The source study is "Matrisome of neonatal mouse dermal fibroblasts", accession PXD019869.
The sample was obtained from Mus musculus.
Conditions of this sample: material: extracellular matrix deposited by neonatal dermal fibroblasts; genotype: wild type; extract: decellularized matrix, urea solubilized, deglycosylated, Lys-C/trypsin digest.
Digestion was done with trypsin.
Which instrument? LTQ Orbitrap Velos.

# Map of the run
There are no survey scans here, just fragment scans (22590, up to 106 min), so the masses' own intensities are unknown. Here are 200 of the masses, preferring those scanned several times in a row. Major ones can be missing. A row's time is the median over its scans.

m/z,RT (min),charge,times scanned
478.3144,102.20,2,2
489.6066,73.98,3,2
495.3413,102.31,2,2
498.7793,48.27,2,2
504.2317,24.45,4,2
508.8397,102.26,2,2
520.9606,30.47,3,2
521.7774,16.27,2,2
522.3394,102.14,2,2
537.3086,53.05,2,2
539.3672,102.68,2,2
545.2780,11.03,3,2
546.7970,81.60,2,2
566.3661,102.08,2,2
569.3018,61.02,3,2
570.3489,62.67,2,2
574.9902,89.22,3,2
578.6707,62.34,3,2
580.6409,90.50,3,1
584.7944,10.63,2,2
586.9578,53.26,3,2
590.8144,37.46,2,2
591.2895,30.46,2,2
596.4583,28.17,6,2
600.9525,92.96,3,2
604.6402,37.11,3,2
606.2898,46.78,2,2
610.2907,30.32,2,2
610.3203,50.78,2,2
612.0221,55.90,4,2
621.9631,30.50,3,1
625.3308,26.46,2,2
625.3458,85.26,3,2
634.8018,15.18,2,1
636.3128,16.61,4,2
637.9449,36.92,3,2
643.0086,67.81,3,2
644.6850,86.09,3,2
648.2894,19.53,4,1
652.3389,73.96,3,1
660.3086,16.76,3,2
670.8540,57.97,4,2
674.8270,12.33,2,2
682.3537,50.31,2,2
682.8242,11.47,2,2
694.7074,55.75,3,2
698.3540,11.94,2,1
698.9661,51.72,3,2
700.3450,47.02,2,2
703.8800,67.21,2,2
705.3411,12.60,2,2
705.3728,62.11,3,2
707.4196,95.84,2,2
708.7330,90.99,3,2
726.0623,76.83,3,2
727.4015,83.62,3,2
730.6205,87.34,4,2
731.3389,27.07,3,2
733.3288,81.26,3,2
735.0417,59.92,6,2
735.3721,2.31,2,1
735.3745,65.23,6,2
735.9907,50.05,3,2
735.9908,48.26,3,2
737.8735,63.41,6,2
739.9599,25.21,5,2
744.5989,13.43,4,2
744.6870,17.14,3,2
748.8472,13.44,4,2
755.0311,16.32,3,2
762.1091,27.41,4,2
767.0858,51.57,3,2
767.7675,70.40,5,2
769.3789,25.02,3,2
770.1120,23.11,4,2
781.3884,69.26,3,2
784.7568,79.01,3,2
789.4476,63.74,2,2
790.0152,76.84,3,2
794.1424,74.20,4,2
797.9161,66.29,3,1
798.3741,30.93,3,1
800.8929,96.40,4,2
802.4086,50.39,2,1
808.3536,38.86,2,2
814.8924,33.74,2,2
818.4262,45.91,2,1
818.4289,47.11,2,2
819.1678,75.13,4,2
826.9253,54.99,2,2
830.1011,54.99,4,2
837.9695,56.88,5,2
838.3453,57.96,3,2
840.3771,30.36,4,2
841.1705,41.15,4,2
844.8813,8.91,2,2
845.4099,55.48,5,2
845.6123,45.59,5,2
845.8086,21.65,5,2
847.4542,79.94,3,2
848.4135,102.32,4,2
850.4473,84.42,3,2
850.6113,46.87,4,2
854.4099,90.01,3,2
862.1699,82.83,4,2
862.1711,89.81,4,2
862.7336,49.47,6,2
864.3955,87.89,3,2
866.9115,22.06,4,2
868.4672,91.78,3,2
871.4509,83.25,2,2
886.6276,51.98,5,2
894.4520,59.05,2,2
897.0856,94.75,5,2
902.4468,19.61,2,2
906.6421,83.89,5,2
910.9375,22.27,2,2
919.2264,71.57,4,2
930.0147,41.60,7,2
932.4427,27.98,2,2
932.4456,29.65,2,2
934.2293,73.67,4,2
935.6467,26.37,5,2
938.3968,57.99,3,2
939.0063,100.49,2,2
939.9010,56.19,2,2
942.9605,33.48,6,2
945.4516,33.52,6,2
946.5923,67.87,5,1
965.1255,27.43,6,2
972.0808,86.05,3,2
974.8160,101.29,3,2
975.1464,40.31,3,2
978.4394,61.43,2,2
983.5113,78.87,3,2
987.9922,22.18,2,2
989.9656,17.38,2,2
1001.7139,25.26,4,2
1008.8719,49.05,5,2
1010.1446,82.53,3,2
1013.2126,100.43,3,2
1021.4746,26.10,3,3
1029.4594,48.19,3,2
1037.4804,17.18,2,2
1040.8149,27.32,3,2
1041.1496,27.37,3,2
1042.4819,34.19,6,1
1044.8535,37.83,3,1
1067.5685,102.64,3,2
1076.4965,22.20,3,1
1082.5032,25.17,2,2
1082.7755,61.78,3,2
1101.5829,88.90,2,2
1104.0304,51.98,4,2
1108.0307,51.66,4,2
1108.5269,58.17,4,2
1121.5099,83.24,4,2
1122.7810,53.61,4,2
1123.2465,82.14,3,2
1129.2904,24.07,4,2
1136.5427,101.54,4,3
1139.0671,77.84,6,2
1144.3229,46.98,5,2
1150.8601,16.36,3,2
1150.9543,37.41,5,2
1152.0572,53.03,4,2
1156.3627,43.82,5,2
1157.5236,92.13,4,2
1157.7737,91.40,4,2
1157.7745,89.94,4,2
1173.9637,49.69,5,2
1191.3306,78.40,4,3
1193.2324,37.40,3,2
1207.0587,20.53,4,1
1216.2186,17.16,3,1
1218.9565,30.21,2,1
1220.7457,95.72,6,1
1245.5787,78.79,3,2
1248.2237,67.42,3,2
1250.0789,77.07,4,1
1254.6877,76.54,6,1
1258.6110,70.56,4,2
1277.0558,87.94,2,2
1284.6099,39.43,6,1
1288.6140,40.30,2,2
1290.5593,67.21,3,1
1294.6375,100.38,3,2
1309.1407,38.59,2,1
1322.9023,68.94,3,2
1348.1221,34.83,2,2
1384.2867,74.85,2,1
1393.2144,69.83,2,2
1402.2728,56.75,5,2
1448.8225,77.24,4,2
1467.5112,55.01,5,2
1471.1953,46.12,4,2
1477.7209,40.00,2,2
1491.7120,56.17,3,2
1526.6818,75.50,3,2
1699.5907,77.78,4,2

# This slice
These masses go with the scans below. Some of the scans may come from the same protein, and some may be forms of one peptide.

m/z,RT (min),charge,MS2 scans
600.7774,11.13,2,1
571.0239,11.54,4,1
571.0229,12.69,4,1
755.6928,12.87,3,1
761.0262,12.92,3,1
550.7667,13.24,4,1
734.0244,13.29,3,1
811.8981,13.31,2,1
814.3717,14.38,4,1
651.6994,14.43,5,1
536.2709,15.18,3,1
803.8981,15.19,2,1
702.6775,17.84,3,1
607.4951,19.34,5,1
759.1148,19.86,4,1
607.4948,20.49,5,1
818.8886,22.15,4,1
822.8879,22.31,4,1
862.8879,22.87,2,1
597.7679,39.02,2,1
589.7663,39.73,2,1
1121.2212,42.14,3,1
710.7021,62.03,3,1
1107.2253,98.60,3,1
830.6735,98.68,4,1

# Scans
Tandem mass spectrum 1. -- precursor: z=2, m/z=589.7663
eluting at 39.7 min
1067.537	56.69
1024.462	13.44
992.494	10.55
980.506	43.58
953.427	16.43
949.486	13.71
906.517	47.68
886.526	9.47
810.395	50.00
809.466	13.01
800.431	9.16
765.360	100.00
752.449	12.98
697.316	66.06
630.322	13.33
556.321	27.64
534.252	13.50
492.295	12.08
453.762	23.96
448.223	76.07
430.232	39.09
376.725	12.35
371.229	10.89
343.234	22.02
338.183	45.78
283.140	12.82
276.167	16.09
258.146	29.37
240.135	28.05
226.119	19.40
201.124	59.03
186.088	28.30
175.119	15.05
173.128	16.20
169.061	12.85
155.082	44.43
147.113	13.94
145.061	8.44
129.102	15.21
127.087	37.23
Interpretation: GPAGMP(ox)GFPGM(ox)K - medium, 80%; alternatively GPAGM(ox)PGFPGM(ox)K - very low, 5%
From: Collagen alpha-1(III) chain (Col3a1, P08121)
Matched peaks under the best match:
| m/z | ion |
|---|---|
| 127.087 | a2 |
| 129.102 | y1-18 |
| 147.113 | y1 |
| 155.082 | b2 |
| 226.119 | b3 |
| 283.140 | b4 |
| 448.223 | y4 |
| 765.360 | y7 |
| 953.427 | y9 |
| 1024.462 | y10 |

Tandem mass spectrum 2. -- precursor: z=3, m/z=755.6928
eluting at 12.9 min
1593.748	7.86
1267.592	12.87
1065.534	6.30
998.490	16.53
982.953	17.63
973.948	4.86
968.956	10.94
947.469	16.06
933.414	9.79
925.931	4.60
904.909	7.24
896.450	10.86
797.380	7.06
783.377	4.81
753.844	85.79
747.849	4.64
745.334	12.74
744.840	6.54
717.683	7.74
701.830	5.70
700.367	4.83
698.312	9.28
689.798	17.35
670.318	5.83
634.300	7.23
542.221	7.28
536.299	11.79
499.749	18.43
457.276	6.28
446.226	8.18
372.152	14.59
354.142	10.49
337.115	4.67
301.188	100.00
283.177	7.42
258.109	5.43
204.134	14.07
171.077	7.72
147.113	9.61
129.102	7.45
Interpretation: GGP(ox)GSP(ox)GPKGEKGEP(ox)GGAGADGVPGK - very low, 35%
From: Collagen alpha-1(III) chain (Col3a1, P08121), if the peptide is right
Matched peaks:
| m/z | ion |
|---|---|
| 129.102 | y1-18 |
| 147.113 | y1 |
| 171.077 | internal GP(ox) |
| 204.134 | y2 |
| 258.109 | internal P(ox)GS |
| 283.177 | y3-18 |
| 301.188 | y3 |
| 354.142 | b5-18 |
| 372.152 | b5 |
| 457.276 | y5 |
| 499.749 | y12^2 |
| 542.221 | b7 |
| 634.300 | b14^2 |
| 700.367 | y8 |
| 717.683 | y24^3 |
| 747.849 | b17^2 |
| 904.909 | b21^2 |
| 933.414 | b22^2 |
| 947.469 | y21^2 |
| 973.948 | b23-18^2 |
| 982.953 | b23^2 |
| 998.490 | y12 |
| 1267.592 | b14 |

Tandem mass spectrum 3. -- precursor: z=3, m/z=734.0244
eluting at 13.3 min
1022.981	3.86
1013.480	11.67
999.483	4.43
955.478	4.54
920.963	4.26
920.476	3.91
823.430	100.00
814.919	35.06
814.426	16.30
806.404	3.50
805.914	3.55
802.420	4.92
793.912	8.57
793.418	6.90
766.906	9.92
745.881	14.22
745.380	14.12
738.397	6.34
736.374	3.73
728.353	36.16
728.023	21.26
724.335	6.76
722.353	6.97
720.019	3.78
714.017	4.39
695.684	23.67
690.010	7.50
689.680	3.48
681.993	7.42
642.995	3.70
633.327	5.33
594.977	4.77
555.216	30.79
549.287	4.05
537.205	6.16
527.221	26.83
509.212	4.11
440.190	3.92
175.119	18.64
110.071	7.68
Interpretation: DGTSGHP(ox)GPIGPP(ox)GPRGNRGER - very low, 35%
From: Collagen alpha-1(III) chain (Col3a1, P08121), if the peptide is right
Matched peaks:
| m/z | ion |
|---|---|
| 110.071 | immonium H |
| 175.119 | y1 |
| 527.221 | a6 |
| 537.205 | b6-18 |
| 555.216 | b6 |
| 633.327 | y12^2 |
| 642.995 | y19^3 |
| 695.684 | y21^3 |
| 728.023 | prec-18^3 |
| 728.353 | prec-17^3 |
| 738.397 | y14^2 |
| 766.906 | y15^2 |
| 814.426 | y16-18^2 |
| 814.919 | y16-17^2 |
| 823.430 | y16^2 |
| 920.476 | y18^2 |
| 955.478 | y19-17^2 |
| 1013.480 | b21^2 |

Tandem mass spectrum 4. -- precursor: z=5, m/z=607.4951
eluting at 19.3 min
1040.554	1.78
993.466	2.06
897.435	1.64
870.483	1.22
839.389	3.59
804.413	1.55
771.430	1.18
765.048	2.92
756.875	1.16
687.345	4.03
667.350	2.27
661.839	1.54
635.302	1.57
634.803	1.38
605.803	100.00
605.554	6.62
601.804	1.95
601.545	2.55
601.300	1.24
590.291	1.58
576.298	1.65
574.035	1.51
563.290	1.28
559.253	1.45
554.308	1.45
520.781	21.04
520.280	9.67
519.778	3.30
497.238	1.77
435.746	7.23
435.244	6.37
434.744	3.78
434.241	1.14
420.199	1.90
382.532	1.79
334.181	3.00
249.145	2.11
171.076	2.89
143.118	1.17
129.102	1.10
Interpretation: GHRGFP(ox)GNPGPP(ox)GSP(ox)GAAGHQGAIGSP(ox)GPAGPR - very low, 35%
From: Collagen alpha-1(III) chain (Col3a1, P08121), if the peptide is right
Matched peaks:
| m/z | ion |
|---|---|
| 249.145 | y5^2 |
| 334.181 | y7^2 |
| 420.199 | b8^2 |
| 497.238 | b10^2 |
| 554.308 | y6 |
| 667.350 | y7 |
| 839.389 | b8 |
| 993.466 | b10 |

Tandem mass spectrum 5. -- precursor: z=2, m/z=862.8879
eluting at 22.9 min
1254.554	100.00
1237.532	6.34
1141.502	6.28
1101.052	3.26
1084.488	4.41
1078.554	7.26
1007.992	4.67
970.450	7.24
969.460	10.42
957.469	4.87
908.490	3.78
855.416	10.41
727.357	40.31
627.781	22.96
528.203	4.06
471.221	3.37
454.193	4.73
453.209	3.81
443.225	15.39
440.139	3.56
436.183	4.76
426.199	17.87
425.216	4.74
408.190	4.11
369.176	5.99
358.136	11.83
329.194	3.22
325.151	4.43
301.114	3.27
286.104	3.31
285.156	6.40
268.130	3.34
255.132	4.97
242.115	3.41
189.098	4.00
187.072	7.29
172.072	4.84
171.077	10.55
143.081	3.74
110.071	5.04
Interpretation: GENGLP(ox)GDNGAP(ox)GPMGPR - medium, 65%; alternatively GENGLP(ox)GDNGAPGPM(ox)GPR - very low, 5%
From: Collagen alpha-1(III) chain (Col3a1, P08121), if the peptide is right
Matched peaks under the best match:
| m/z | ion |
|---|---|
| 143.081 | internal P(ox)G-28 |
| 171.077 | internal P(ox)G |
| 172.072 | internal NG |
| 187.072 | b2 |
| 242.115 | internal GAP(ox) |
| 268.130 | internal P(ox)GP |
| 285.156 | internal NGL |
| 286.104 | internal P(ox)GD |
| 301.114 | b3 |
| 329.194 | y3 |
| 358.136 | b4 |
| 443.225 | a5 |
| 453.209 | b5-18 |
| 454.193 | b5-17 |
| 471.221 | b5 |
| 528.203 | internal P(ox)GDNGA |
| 627.781 | y13^2 |
| 727.357 | y7 |
| 855.416 | y9 |
| 969.460 | y10 |
| 1084.488 | y11 |
| 1141.502 | y12 |
| 1237.532 | y13-17 |
| 1254.554 | y13 |

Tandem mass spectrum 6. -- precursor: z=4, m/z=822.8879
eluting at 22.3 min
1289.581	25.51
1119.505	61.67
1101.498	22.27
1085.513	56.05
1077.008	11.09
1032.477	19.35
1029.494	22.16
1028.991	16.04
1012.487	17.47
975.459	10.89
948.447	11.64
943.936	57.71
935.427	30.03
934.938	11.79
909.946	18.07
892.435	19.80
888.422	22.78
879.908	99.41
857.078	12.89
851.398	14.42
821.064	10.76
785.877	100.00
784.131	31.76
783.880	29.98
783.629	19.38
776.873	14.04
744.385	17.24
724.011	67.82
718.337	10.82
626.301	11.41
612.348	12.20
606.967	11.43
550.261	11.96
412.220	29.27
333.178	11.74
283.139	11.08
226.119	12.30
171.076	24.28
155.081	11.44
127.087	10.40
Interpretation: GPAGPP(ox)GPP(ox)GASGSP(ox)GLQGMP(ox)GERGGP(ox)GSP(ox)GP(ox)KGEK - low, 40%
From: Collagen alpha-1(III) chain (Col3a1, P08121), if the peptide is right
Matched peaks:
| m/z | ion |
|---|---|
| 127.087 | a2 |
| 155.081 | b2 |
| 171.076 | internal P(ox)G |
| 226.119 | b3 |
| 283.139 | b4 |
| 333.178 | y3 |
| 412.220 | internal P(ox)GLQ |
| 550.261 | b7 |
| 724.011 | y22^3 |
| 744.385 | y7 |
| 776.873 | y16-18^2 |
| 785.877 | y16^2 |
| 851.398 | y17^2 |
| 879.908 | y18^2 |
| 888.422 | b11 |
| 934.938 | y19-18^2 |
| 935.427 | y19-17^2 |
| 943.936 | y19^2 |
| 975.459 | b12 |
| 1028.991 | y21^2 |
| 1029.494 | y21^2 M+1 |
| 1032.477 | b13 |
| 1077.008 | y22-17^2 |
| 1085.513 | y22^2 |
| 1101.498 | b14-18 |
| 1119.505 | b14 |
| 1289.581 | b16 |

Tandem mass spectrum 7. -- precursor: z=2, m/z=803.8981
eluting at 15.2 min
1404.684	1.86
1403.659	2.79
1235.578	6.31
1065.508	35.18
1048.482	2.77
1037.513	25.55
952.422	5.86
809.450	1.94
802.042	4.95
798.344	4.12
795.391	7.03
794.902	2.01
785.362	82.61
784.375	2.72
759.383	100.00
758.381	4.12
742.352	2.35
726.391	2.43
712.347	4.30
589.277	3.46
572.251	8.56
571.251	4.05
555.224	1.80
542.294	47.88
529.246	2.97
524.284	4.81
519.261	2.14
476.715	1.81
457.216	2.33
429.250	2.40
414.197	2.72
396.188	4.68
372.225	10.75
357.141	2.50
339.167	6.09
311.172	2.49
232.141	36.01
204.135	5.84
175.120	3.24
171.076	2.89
Interpretation: NGERGGP(ox)GGPGLP(ox)GPAGK - low, 40%
From: Collagen alpha-1(III) chain (Col3a1, P08121), if the peptide is right
Matched peaks:
| m/z | ion |
|---|---|
| 204.135 | y2 |
| 339.167 | internal P(ox)GPA |
| 372.225 | y4 |
| 396.188 | internal P(ox)GPAG |
| 429.250 | y5 |
| 457.216 | b4 |
| 476.715 | b11^2 |
| 542.294 | y6 |
| 571.251 | b6 |
| 794.902 | prec-18^2 |
| 795.391 | prec-17^2 |
| 798.344 | b9 |
| 809.450 | y9 |
| 952.422 | b11 |
| 1037.513 | a12 |
| 1048.482 | b12-17 |
| 1065.508 | b12 |
| 1235.578 | b14 |
| 1403.659 | b16 |

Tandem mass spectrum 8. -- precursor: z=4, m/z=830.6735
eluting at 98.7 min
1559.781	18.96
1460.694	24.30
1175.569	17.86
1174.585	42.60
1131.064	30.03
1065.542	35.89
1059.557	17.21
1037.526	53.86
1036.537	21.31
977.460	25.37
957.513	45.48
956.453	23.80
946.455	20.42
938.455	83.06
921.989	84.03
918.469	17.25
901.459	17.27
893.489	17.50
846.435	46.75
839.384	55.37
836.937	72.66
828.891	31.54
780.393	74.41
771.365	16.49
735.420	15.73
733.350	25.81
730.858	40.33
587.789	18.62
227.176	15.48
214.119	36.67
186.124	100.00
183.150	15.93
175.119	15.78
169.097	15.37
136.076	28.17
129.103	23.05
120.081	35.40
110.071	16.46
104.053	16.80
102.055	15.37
Interpretation: NVPLSSGSGFIMSEAGLIVTNAHVVSSSSTASGR - fairly high, 90%
From: Serine protease HTRA3 (Htra3, Q9D236)
Matched peaks:
| m/z | ion |
|---|---|
| 102.055 | immonium E |
| 104.053 | immonium M |
| 110.071 | immonium H |
| 120.081 | immonium F |
| 175.119 | y1 |
| 186.124 | a2 |
| 214.119 | b2 |
| 227.176 | internal LI |
| 587.789 | y12^2 |
| 730.858 | y15^2 |
| 780.393 | y16^2 |
| 836.937 | y17^2 |
| 839.384 | y9 |
| 893.489 | y18^2 |
| 918.469 | a10 |
| 921.989 | y19^2 |
| 938.455 | y10 |
| 946.455 | b10 |
| 957.513 | y20^2 |
| 1037.526 | y11 |
| 1059.557 | b11 |
| 1065.542 | y22^2 |
| 1131.064 | y23^2 |
| 1174.585 | y12 |
| 1460.694 | y15 |
| 1559.781 | y16 |

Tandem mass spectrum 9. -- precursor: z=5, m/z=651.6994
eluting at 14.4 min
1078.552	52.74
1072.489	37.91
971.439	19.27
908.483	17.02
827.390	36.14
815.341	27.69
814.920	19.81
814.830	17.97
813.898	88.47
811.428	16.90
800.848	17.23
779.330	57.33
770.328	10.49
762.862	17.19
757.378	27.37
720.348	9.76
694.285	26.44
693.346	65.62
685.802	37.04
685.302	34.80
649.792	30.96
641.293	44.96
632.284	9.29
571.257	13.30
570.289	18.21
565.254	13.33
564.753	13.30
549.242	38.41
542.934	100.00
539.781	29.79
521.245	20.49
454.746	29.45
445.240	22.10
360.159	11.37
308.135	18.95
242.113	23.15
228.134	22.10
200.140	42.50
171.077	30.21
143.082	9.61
Interpretation: DGSP(ox)GGKGDRGENGSP(ox)GAP(ox)GAP(ox)GHP(ox)GPP(ox)GPVGPSGK - very low, 35%
From: Collagen alpha-1(III) chain (Col3a1, P08121), if the peptide is right
Matched peaks:
| m/z | ion |
|---|---|
| 143.082 | internal P(ox)G-28 |
| 171.077 | internal P(ox)G |
| 242.113 | internal P(ox)GA |
| 308.135 | b7^2 |
| 445.240 | y5 |
| 454.746 | y10^2 |
| 539.781 | y12^2 |
| 542.934 | y18^3 |
| 549.242 | internal P(ox)GAP(ox)GH |
| 565.254 | b12^2 |
| 693.346 | y15^2 |
| 720.348 | y16-17^2 |
| 757.378 | y17^2 |
| 770.328 | b17-18^2 |
| 779.330 | b17^2 |
| 811.428 | y9 |
| 813.898 | y18^2 |
| 908.483 | y10 |
| 1078.552 | y12 |

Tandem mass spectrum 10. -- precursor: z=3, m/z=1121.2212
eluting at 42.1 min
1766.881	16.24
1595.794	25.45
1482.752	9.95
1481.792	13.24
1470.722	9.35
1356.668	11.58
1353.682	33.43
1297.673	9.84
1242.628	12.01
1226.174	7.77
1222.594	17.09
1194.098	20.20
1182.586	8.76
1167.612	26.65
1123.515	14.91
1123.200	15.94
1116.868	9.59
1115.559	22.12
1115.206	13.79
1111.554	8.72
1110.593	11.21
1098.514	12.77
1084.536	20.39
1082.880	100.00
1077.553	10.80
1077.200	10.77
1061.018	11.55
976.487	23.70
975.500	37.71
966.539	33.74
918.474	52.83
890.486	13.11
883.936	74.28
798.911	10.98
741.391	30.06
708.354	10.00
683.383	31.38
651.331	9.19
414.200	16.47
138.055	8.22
Interpretation: DGPRGPAGPIGPP(ox)GPAGQP(ox)GDKGEGGSP(ox)GLP(ox)GIAGPR - very low, 35%
From: Collagen alpha-1(III) chain (Col3a1, P08121), if the peptide is right
Matched peaks:
| m/z | ion |
|---|---|
| 414.200 | internal P(ox)GDK |
| 651.331 | b7 |
| 683.383 | y7 |
| 708.354 | b8 |
| 741.391 | y16^2 |
| 798.911 | y17^2 |
| 883.936 | y19^2 |
| 890.486 | a10 |
| 918.474 | b10 |
| 966.539 | y10 |
| 975.500 | b11 |
| 976.487 | y21^2 |
| 1082.880 | y36^3 |
| 1110.593 | y12 |
| 1115.206 | prec-18^3 |
| 1115.559 | prec-17^3 |
| 1167.612 | y13 |
| 1194.098 | y26^2 |
| 1222.594 | y27^2 |
| 1242.628 | b14 |
| 1353.682 | y15 |
| 1481.792 | y16 |
| 1595.794 | b18 |
| 1766.881 | y19 |

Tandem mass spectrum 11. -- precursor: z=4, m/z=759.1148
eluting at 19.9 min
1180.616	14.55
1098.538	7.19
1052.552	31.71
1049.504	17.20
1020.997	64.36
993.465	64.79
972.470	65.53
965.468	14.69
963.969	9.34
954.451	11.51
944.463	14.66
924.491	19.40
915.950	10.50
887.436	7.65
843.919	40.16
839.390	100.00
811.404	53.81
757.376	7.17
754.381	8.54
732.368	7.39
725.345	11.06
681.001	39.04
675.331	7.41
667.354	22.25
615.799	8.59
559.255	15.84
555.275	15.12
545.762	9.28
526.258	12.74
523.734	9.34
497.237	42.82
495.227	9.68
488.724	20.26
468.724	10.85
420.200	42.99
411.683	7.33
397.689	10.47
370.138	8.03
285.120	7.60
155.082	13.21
Interpretation: GHRGFP(ox)GNPGPP(ox)GSP(ox)GAAGHQGAIGSP(ox)GPAGPR - very low, 35%
From: Collagen alpha-1(III) chain (Col3a1, P08121), if the peptide is right
Matched peaks:
| m/z | ion |
|---|---|
| 155.082 | internal PG |
| 285.120 | internal P(ox)GN |
| 397.689 | y9-17^2 |
| 411.683 | b8-17^2 |
| 420.200 | b8^2 |
| 468.724 | b9^2 |
| 488.724 | b10-17^2 |
| 497.237 | b10^2 |
| 545.762 | b11^2 |
| 555.275 | b5 |
| 667.354 | y7 |
| 681.001 | y23^3 |
| 725.345 | b7 |
| 754.381 | y8 |
| 811.404 | y9 |
| 839.390 | b8 |
| 843.919 | y19^2 |
| 887.436 | y20^2 |
| 915.950 | y21^2 |
| 924.491 | y10 |
| 965.468 | a10 |
| 972.470 | y22^2 |
| 993.465 | b10 |
| 1020.997 | y23^2 |
| 1049.504 | y24^2 |
| 1052.552 | y12 |
| 1180.616 | y13 |

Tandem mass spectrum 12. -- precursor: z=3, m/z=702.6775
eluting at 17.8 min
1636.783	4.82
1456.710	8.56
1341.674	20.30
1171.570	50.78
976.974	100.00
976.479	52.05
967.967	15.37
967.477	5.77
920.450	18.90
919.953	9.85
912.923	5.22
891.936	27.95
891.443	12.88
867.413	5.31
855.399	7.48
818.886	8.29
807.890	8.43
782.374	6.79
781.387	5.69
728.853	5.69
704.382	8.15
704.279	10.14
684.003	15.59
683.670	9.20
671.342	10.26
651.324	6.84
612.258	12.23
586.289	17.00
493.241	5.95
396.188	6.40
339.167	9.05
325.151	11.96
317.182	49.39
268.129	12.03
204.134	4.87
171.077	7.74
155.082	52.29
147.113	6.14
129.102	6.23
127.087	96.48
Interpretation: GPP(ox)GPAGTNGIP(ox)GTRGPSGEP(ox)GK - very low, 35%
From: Collagen alpha-1(III) chain (Col3a1, P08121), if the peptide is right
Matched peaks:
| m/z | ion |
|---|---|
| 127.087 | a2 |
| 129.102 | y1-18 |
| 147.113 | y1 |
| 155.082 | b2 |
| 171.077 | internal P(ox)G |
| 204.134 | y2 |
| 268.129 | b3 |
| 317.182 | y3 |
| 325.151 | b4 |
| 339.167 | internal P(ox)GPA |
| 396.188 | internal P(ox)GPAG |
| 493.241 | b6 |
| 586.289 | y12^2 |
| 651.324 | y21^3 |
| 671.342 | y14^2 |
| 683.670 | y22^3 |
| 684.003 | y22^3 M+1 |
| 891.443 | y19^2 |
| 919.953 | y20^2 |
| 920.450 | y20^2 M+1 |
| 967.477 | y21-18^2 |
| 967.967 | y21-17^2 |
| 976.479 | y21^2 |
| 976.974 | y21^2 M+1 |
| 1171.570 | y12 |
| 1341.674 | y14 |

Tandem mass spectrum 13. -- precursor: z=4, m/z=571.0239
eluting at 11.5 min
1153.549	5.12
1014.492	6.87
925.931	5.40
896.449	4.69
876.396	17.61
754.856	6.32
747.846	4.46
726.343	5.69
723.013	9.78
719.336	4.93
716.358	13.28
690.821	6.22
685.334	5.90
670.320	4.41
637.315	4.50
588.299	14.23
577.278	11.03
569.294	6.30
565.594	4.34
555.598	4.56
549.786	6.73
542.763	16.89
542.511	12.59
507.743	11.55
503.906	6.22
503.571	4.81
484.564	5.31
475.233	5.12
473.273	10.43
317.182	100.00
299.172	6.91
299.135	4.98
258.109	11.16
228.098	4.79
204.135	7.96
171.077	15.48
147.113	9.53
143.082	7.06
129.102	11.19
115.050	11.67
Interpretation: GGP(ox)GSP(ox)GPKGEKGEP(ox)GGAGADGVP(ox)GK - medium, 65%
From: Collagen alpha-1(III) chain (Col3a1, P08121), if the peptide is right
Matched peaks:
| m/z | ion |
|---|---|
| 115.050 | b2 |
| 129.102 | y1-18 |
| 143.082 | internal GP(ox)-28 |
| 147.113 | y1 |
| 171.077 | internal GP(ox) |
| 204.135 | y2 |
| 228.098 | b3 |
| 258.109 | internal P(ox)GS |
| 299.135 | internal P(ox)GGA |
| 299.172 | y3-18 |
| 317.182 | y3 |
| 473.273 | y5 |
| 507.743 | y12^2 |
| 542.511 | y24^4 |
| 542.763 | y24^4 M+1 |
| 588.299 | y6 |
| 637.315 | y21^3 |
| 685.334 | y23^3 |
| 690.821 | b15^2 |
| 716.358 | y8 |
| 719.336 | b16^2 |
| 723.013 | y24^3 |
| 747.846 | b17^2 |
| 1014.492 | y12 |

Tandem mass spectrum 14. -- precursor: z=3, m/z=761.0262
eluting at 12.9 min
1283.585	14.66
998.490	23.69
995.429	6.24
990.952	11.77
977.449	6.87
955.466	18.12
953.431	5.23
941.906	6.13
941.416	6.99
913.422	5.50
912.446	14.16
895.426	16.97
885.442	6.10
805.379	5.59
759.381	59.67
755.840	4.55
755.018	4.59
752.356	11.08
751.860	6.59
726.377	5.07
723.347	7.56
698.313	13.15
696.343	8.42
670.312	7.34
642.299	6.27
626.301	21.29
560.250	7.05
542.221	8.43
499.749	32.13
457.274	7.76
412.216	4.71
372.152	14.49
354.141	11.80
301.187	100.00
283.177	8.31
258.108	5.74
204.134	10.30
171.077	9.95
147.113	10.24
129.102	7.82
Interpretation: GGP(ox)GSP(ox)GP(ox)KGEKGEP(ox)GGAGADGVPGK - very low, 35%
From: Collagen alpha-1(III) chain (Col3a1, P08121), if the peptide is right
Matched peaks:
| m/z | ion |
|---|---|
| 129.102 | y1-18 |
| 147.113 | y1 |
| 171.077 | internal GP(ox) |
| 204.134 | y2 |
| 258.108 | internal P(ox)GS |
| 283.177 | y3-18 |
| 301.187 | y3 |
| 354.141 | b5-18 |
| 372.152 | b5 |
| 412.216 | internal P(ox)GP(ox)K |
| 457.274 | y5 |
| 499.749 | y12^2 |
| 542.221 | b7 |
| 642.299 | b14^2 |
| 755.018 | prec-18^3 |
| 755.840 | b17^2 |
| 885.442 | y11 |
| 941.416 | b22^2 |
| 955.466 | y21^2 |
| 990.952 | b23^2 |
| 998.490 | y12 |
| 1283.585 | b14 |

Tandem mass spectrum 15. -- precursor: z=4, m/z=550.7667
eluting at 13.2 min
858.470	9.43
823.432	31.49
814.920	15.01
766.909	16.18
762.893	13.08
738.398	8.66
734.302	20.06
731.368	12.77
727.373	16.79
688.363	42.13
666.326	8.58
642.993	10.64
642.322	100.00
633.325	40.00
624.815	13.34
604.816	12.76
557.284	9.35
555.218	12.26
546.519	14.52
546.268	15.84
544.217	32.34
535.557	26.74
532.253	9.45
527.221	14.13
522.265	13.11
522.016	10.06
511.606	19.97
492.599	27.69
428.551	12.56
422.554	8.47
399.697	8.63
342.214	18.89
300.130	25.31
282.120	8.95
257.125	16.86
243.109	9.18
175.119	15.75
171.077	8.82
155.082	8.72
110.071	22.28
Interpretation: DGTSGHP(ox)GPIGPP(ox)GPRGNRGER - very low, 35%
From: Collagen alpha-1(III) chain (Col3a1, P08121), if the peptide is right
Matched peaks:
| m/z | ion |
|---|---|
| 110.071 | immonium H |
| 175.119 | y1 |
| 282.120 | internal SGH |
| 422.554 | y12^3 |
| 492.599 | y14^3 |
| 511.606 | y15^3 |
| 522.016 | y21^4 |
| 522.265 | y21^4 M+1 |
| 527.221 | a6 |
| 546.268 | prec-18^4 |
| 546.519 | prec-17^4 |
| 555.218 | b6 |
| 604.816 | y11^2 |
| 624.815 | y12-17^2 |
| 633.325 | y12^2 |
| 642.993 | y19^3 |
| 738.398 | y14^2 |
| 766.909 | y15^2 |
| 814.920 | y16-17^2 |
| 823.432 | y16^2 |

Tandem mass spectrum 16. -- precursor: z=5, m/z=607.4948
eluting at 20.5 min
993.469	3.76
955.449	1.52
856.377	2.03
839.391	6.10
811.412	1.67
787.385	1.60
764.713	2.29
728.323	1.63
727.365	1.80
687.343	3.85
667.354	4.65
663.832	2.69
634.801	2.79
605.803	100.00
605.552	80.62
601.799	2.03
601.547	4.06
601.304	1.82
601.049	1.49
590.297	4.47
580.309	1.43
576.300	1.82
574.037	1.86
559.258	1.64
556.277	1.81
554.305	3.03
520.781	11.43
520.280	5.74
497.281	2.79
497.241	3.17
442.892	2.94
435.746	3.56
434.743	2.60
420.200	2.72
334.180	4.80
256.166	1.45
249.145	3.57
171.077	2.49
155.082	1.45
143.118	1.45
Interpretation: GHRGFP(ox)GNPGPP(ox)GSP(ox)GAAGHQGAIGSP(ox)GPAGPR - very low, 30%
From: Collagen alpha-1(III) chain (Col3a1, P08121), if the peptide is right
Matched peaks:
| m/z | ion |
|---|---|
| 249.145 | y5^2 |
| 334.180 | y7^2 |
| 420.200 | b8^2 |
| 497.241 | b10^2 |
| 497.281 | y5 |
| 554.305 | y6 |
| 667.354 | y7 |
| 811.412 | y9 |
| 839.391 | b8 |
| 993.469 | b10 |

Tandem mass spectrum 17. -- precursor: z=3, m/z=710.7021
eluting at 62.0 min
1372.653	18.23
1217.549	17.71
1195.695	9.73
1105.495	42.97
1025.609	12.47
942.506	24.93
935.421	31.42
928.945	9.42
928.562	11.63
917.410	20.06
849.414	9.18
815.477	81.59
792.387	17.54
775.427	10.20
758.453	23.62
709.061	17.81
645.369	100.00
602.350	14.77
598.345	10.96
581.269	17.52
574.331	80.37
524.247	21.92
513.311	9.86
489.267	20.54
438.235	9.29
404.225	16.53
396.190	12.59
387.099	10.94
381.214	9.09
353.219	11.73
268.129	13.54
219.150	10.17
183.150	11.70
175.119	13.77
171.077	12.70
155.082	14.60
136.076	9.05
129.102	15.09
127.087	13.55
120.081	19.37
Interpretation: GPP(ox)GAQGPP(ox)GSP(ox)GPLGIAGLTGAR - low, 60%
From: Collagen alpha-1(III) chain (Col3a1, P08121), if the peptide is right
Matched peaks:
| m/z | ion |
|---|---|
| 127.087 | a2 |
| 155.082 | b2 |
| 171.077 | internal P(ox)G |
| 175.119 | y1 |
| 268.129 | b3 |
| 381.214 | internal P(ox)GPL |
| 396.190 | b5 |
| 404.225 | y4 |
| 438.235 | internal P(ox)GPLG |
| 513.311 | y11^2 |
| 524.247 | b6 |
| 574.331 | y6 |
| 581.269 | b7 |
| 598.345 | y13^2 |
| 645.369 | y7 |
| 758.453 | y8 |
| 775.427 | y17^2 |
| 815.477 | y9 |
| 917.410 | b11-18 |
| 928.562 | y10 |
| 935.421 | b11 |
| 1025.609 | y11 |
| 1105.495 | b13 |
| 1372.653 | b16 |

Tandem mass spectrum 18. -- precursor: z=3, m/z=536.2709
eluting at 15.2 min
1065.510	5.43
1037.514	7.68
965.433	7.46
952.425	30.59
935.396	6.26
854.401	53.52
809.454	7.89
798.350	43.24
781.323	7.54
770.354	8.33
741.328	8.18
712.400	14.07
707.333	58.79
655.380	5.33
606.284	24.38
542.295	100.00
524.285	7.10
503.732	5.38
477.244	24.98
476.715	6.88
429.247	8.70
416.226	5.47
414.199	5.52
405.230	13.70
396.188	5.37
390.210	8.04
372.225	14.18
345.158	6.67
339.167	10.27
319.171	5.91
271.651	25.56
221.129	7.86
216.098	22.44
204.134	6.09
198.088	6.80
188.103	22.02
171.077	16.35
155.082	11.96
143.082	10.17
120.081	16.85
Interpretation: NGERGGP(ox)GGPGLP(ox)GPAGK - very low, 35%
From: Collagen alpha-1(III) chain (Col3a1, P08121), if the peptide is right
Matched peaks:
| m/z | ion |
|---|---|
| 143.082 | internal GP(ox)-28 |
| 155.082 | internal GP |
| 171.077 | internal GP(ox) |
| 204.134 | y2 |
| 271.651 | y6^2 |
| 339.167 | internal P(ox)GPA |
| 372.225 | y4 |
| 396.188 | internal P(ox)GPAG |
| 405.230 | y9^2 |
| 429.247 | y5 |
| 476.715 | b11^2 |
| 542.295 | y6 |
| 655.380 | y7 |
| 712.400 | y8 |
| 741.328 | b8 |
| 770.354 | a9 |
| 781.323 | b9-17 |
| 798.350 | b9 |
| 809.454 | y9 |
| 935.396 | b11-17 |
| 952.425 | b11 |
| 1037.514 | a12 |
| 1065.510 | b12 |

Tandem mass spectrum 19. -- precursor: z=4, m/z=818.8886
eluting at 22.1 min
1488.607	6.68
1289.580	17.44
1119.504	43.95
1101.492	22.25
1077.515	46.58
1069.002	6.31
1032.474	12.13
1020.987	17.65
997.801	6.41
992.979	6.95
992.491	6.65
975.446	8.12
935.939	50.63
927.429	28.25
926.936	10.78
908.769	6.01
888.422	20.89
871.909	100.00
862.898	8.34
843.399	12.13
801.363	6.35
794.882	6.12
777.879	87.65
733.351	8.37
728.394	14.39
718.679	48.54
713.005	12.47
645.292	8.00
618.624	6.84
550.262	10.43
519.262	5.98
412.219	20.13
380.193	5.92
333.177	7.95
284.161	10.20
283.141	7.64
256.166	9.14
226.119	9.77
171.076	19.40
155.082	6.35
Interpretation: GPAGPP(ox)GPP(ox)GASGSP(ox)GLQGMP(ox)GERGGP(ox)GSP(ox)GPKGEK - medium, 70%
From: Collagen alpha-1(III) chain (Col3a1, P08121), if the peptide is right
Matched peaks:
| m/z | ion |
|---|---|
| 155.082 | b2 |
| 171.076 | internal P(ox)G |
| 226.119 | b3 |
| 283.141 | b4 |
| 284.161 | internal P(ox)GL |
| 333.177 | y3 |
| 380.193 | b5 |
| 412.219 | internal P(ox)GLQ |
| 550.262 | b7 |
| 718.679 | y22^3 |
| 728.394 | y7 |
| 777.879 | y16^2 |
| 843.399 | y17^2 |
| 862.898 | y18-18^2 |
| 871.909 | y18^2 |
| 888.422 | b11 |
| 926.936 | y19-18^2 |
| 927.429 | y30^3 |
| 935.939 | y19^2 |
| 975.446 | b12 |
| 1020.987 | y21^2 |
| 1032.474 | b13 |
| 1069.002 | y22-17^2 |
| 1077.515 | y22^2 |
| 1101.492 | b14-18 |
| 1119.504 | b14 |
| 1289.580 | b16 |

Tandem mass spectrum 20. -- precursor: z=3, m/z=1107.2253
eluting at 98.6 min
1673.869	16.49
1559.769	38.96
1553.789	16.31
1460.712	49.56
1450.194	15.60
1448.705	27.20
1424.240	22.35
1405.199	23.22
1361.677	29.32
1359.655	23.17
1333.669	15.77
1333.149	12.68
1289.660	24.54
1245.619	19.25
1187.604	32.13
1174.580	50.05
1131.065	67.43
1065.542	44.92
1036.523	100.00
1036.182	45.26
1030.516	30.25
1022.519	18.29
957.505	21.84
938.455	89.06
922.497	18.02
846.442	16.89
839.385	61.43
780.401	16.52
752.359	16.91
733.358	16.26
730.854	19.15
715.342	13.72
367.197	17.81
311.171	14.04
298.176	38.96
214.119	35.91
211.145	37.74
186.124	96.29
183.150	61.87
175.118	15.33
The same neutral mass as scan 8, at another charge and at about the same time. Recurring here: scan 8's y12, y15, y15^2, y16, y16^2, y20^2, y22^2 and y23^2.
Interpretation: NVPLSSGSGFIMSEAGLIVTNAHVVSSSSTASGR - high, 99%
From: Serine protease HTRA3 (Htra3, Q9D236)
Matched peaks:
| m/z | ion |
|---|---|
| 175.118 | y1 |
| 183.150 | internal PL-28 |
| 186.124 | a2 |
| 211.145 | internal PL |
| 214.119 | b2 |
| 298.176 | internal PLS |
| 311.171 | b3 |
| 730.854 | y15^2 |
| 752.359 | y8 |
| 780.401 | y16^2 |
| 839.385 | y9 |
| 938.455 | y10 |
| 957.505 | y20^2 |
| 1036.182 | y32^3 |
| 1036.523 | y32^3 M+1 |
| 1065.542 | y22^2 |
| 1131.065 | y23^2 |
| 1174.580 | y12 |
| 1187.604 | y24^2 |
| 1245.619 | y13 |
| 1289.660 | y26^2 |
| 1333.149 | y27^2 |
| 1359.655 | y14 |
| 1361.677 | y28^2 |
| 1405.199 | y29^2 |
| 1448.705 | y30^2 |
| 1460.712 | y15 |
| 1553.789 | y32^2 |
| 1559.769 | y16 |

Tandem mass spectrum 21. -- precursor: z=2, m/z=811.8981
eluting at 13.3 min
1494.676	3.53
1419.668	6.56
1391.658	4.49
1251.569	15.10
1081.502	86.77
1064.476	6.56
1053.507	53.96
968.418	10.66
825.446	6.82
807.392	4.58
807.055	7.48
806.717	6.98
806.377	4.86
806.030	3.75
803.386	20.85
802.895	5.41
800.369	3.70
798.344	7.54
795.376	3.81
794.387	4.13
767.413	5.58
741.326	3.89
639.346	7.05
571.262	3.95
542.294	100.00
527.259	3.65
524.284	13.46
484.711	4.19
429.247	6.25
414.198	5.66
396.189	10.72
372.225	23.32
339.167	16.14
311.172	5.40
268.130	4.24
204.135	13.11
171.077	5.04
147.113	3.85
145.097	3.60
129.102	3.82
Interpretation: NGERGGP(ox)GGP(ox)GLP(ox)GPAGK - medium, 70%
From: Collagen alpha-1(III) chain (Col3a1, P08121), if the peptide is right
Matched peaks:
| m/z | ion |
|---|---|
| 129.102 | y1-18 |
| 147.113 | y1 |
| 171.077 | internal GP(ox) |
| 204.135 | y2 |
| 268.130 | internal P(ox)GP |
| 339.167 | internal P(ox)GPA |
| 372.225 | y4 |
| 396.189 | internal P(ox)GPAG |
| 429.247 | y5 |
| 484.711 | b11^2 |
| 542.294 | y6 |
| 571.262 | b6 |
| 741.326 | b8 |
| 798.344 | b9 |
| 802.895 | prec-18^2 |
| 803.386 | prec-17^2 |
| 825.446 | y9 |
| 968.418 | b11 |
| 1053.507 | a12 |
| 1064.476 | b12-17 |
| 1081.502 | b12 |
| 1251.569 | b14 |
| 1419.668 | b16 |

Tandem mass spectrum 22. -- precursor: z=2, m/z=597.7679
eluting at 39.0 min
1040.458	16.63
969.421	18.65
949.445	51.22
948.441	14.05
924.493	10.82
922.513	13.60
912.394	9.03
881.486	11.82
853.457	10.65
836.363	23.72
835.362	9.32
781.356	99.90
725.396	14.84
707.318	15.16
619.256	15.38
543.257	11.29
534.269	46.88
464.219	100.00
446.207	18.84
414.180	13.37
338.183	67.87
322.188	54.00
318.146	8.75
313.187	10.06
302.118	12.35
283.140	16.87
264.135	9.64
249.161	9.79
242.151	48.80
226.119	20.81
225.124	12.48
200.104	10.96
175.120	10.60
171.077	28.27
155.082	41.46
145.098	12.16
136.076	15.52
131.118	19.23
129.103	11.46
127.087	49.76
Interpretation: GPAGMP(ox)GFP(ox)GM(ox)K - low, 40%
From: Collagen alpha-1(III) chain (Col3a1, P08121), if the peptide is right
Matched peaks:
| m/z | ion |
|---|---|
| 127.087 | a2 |
| 129.103 | y1-18 |
| 155.082 | b2 |
| 226.119 | b3 |
| 283.140 | b4 |
| 302.118 | internal GMP(ox) |
| 318.146 | internal P(ox)GF |
| 414.180 | b5 |
| 446.207 | y4-18 |
| 464.219 | y4 |
| 781.356 | y7 |
| 912.394 | y8 |
| 969.421 | y9 |
| 1040.458 | y10 |

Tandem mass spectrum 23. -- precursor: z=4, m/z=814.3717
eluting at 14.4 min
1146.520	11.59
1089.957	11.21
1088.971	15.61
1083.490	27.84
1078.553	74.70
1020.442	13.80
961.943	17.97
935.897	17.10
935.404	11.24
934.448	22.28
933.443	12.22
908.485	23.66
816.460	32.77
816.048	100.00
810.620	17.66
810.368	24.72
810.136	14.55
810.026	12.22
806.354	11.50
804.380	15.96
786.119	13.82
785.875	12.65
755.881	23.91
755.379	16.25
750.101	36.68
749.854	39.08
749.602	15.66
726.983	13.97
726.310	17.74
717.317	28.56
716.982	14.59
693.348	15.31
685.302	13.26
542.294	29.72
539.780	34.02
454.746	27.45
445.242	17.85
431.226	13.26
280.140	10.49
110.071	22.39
Interpretation: DGSP(ox)GGKGDRGENGSP(ox)GAP(ox)GAP(ox)GHP(ox)GPP(ox)GPVGPSGK - very low, 35%
From: Collagen alpha-1(III) chain (Col3a1, P08121), if the peptide is right
Matched peaks:
| m/z | ion |
|---|---|
| 110.071 | immonium H |
| 445.242 | y5 |
| 454.746 | y10^2 |
| 539.780 | y12^2 |
| 693.348 | y15^2 |
| 726.310 | b24^3 |
| 749.602 | y33^4 |
| 749.854 | y33^4 M+1 |
| 750.101 | y33^4 M+2 |
| 908.485 | y10 |
| 934.448 | y21^2 |
| 935.404 | b21^2 |
| 1020.442 | b23^2 |
| 1078.553 | y12 |
| 1088.971 | b24^2 |

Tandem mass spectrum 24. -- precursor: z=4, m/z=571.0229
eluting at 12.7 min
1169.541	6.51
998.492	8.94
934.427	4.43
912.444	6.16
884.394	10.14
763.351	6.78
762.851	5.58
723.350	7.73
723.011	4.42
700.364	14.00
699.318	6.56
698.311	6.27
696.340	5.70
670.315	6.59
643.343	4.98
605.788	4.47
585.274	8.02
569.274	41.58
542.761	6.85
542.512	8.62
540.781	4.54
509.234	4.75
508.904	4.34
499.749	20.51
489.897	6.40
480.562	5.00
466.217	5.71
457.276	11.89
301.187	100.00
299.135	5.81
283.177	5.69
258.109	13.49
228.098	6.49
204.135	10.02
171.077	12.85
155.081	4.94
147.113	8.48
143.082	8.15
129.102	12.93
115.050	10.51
Interpretation: GGP(ox)GSP(ox)GP(ox)KGEKGEP(ox)GGAGADGVPGK - very low, 35%
From: Collagen alpha-1(III) chain (Col3a1, P08121), if the peptide is right
Matched peaks:
| m/z | ion |
|---|---|
| 115.050 | b2 |
| 129.102 | y1-18 |
| 143.082 | internal GP(ox)-28 |
| 147.113 | y1 |
| 155.081 | internal PG |
| 171.077 | internal GP(ox) |
| 204.135 | y2 |
| 228.098 | b3 |
| 258.109 | internal P(ox)GS |
| 283.177 | y3-18 |
| 299.135 | internal P(ox)GGA |
| 301.187 | y3 |
| 457.276 | y5 |
| 466.217 | b15^3 |
| 499.749 | y12^2 |
| 542.512 | y24^4 |
| 542.761 | y24^4 M+1 |
| 643.343 | y7 |
| 700.364 | y8 |
| 723.011 | y24^3 |
| 723.350 | y24^3 M+1 |
| 998.492 | y12 |

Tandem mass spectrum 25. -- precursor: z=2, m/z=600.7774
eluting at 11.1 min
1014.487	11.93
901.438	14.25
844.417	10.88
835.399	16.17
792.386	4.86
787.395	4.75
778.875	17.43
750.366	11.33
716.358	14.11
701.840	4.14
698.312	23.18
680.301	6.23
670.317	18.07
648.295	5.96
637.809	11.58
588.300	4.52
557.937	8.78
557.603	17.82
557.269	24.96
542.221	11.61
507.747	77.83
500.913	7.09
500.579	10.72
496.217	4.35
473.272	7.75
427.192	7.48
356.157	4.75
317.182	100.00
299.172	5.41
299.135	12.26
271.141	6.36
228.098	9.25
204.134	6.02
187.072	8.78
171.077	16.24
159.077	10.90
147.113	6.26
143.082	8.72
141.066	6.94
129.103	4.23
Interpretation: GEP(ox)GGAGADGVP(ox)GK - fairly high, 90%
From: Collagen alpha-1(III) chain (Col3a1, P08121)
Matched peaks:
| m/z | ion |
|---|---|
| 129.103 | y1-18 |
| 143.082 | internal P(ox)G-28 |
| 147.113 | y1 |
| 159.077 | a2 |
| 171.077 | internal P(ox)G |
| 187.072 | b2 |
| 204.134 | y2 |
| 228.098 | internal P(ox)GG |
| 299.135 | internal P(ox)GGA |
| 299.172 | y3-18 |
| 317.182 | y3 |
| 356.157 | internal P(ox)GGAG |
| 427.192 | internal P(ox)GGAGA |
| 473.272 | y5 |
| 507.747 | y12^2 |
| 542.221 | b7 |
| 588.300 | y6 |
| 716.358 | y8 |
| 787.395 | y9 |
| 844.417 | y10 |
| 901.438 | y11 |
| 1014.487 | y12 |

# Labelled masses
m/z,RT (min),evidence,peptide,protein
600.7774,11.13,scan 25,GEP(ox)GGAGADGVP(ox)GK,Col3a1
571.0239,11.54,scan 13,GGP(ox)GSP(ox)GPKGEKGEP(ox)GGAGADGVP(ox)GK (uncertain),"Col3a1, if the peptide is right"
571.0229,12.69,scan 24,GGP(ox)GSP(ox)GP(ox)KGEKGEP(ox)GGAGADGVPGK (only a guess),"Col3a1, if the peptide is right"
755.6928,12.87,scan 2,GGP(ox)GSP(ox)GPKGEKGEP(ox)GGAGADGVPGK (only a guess),"Col3a1, if the peptide is right"
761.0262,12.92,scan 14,GGP(ox)GSP(ox)GP(ox)KGEKGEP(ox)GGAGADGVPGK (only a guess),"Col3a1, if the peptide is right"
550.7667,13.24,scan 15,DGTSGHP(ox)GPIGPP(ox)GPRGNRGER (only a guess),"Col3a1, if the peptide is right"
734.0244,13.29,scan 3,DGTSGHP(ox)GPIGPP(ox)GPRGNRGER (only a guess),"Col3a1, if the peptide is right"
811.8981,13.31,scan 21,NGERGGP(ox)GGP(ox)GLP(ox)GPAGK (uncertain),"Col3a1, if the peptide is right"
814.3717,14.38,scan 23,DGSP(ox)GGKGDRGENGSP(ox)GAP(ox)GAP(ox)GHP(ox)GPP(ox)GPVGPSGK (only a guess),"Col3a1, if the peptide is right"
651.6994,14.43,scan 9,DGSP(ox)GGKGDRGENGSP(ox)GAP(ox)GAP(ox)GHP(ox)GPP(ox)GPVGPSGK (only a guess),"Col3a1, if the peptide is right"
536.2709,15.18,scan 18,NGERGGP(ox)GGPGLP(ox)GPAGK (only a guess),"Col3a1, if the peptide is right"
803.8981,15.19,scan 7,NGERGGP(ox)GGPGLP(ox)GPAGK (only a guess),"Col3a1, if the peptide is right"
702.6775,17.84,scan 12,GPP(ox)GPAGTNGIP(ox)GTRGPSGEP(ox)GK (only a guess),"Col3a1, if the peptide is right"
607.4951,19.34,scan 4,GHRGFP(ox)GNPGPP(ox)GSP(ox)GAAGHQGAIGSP(ox)GPAGPR (only a guess),"Col3a1, if the peptide is right"
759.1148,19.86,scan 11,GHRGFP(ox)GNPGPP(ox)GSP(ox)GAAGHQGAIGSP(ox)GPAGPR (only a guess),"Col3a1, if the peptide is right"
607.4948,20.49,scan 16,GHRGFP(ox)GNPGPP(ox)GSP(ox)GAAGHQGAIGSP(ox)GPAGPR (only a guess),"Col3a1, if the peptide is right"
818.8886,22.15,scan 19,GPAGPP(ox)GPP(ox)GASGSP(ox)GLQGMP(ox)GERGGP(ox)GSP(ox)GPKGEK (uncertain),"Col3a1, if the peptide is right"
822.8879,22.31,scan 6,GPAGPP(ox)GPP(ox)GASGSP(ox)GLQGMP(ox)GERGGP(ox)GSP(ox)GP(ox)KGEK (only a guess),"Col3a1, if the peptide is right"
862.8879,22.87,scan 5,GENGLP(ox)GDNGAP(ox)GPMGPR (uncertain),"Col3a1, if the peptide is right"
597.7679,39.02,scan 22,GPAGMP(ox)GFP(ox)GM(ox)K (only a guess),"Col3a1, if the peptide is right"
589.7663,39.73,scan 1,GPAGMP(ox)GFPGM(ox)K (site uncertain),Col3a1
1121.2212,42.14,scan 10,DGPRGPAGPIGPP(ox)GPAGQP(ox)GDKGEGGSP(ox)GLP(ox)GIAGPR (only a guess),"Col3a1, if the peptide is right"
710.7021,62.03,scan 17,GPP(ox)GAQGPP(ox)GSP(ox)GPLGIAGLTGAR (uncertain),"Col3a1, if the peptide is right"
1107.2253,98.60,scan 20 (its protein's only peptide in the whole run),NVPLSSGSGFIMSEAGLIVTNAHVVSSSSTASGR,Htra3 (rests on one peptide)
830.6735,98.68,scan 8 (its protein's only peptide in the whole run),NVPLSSGSGFIMSEAGLIVTNAHVVSSSSTASGR,Htra3 (rests on one peptide)

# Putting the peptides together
- Scans 1 and 25: 2 peptides of Collagen alpha-1(III) chain (Col3a1, P08121). These scans cover residues 251-262 and 743-756 of its 1464 residues. Scans 2, 3, 4, 5, 6, 7, 9, 10, 11, 12, 13, 14, 15, 16, 17, 18, 19, 21, 22, 23 and 24 may belong here too.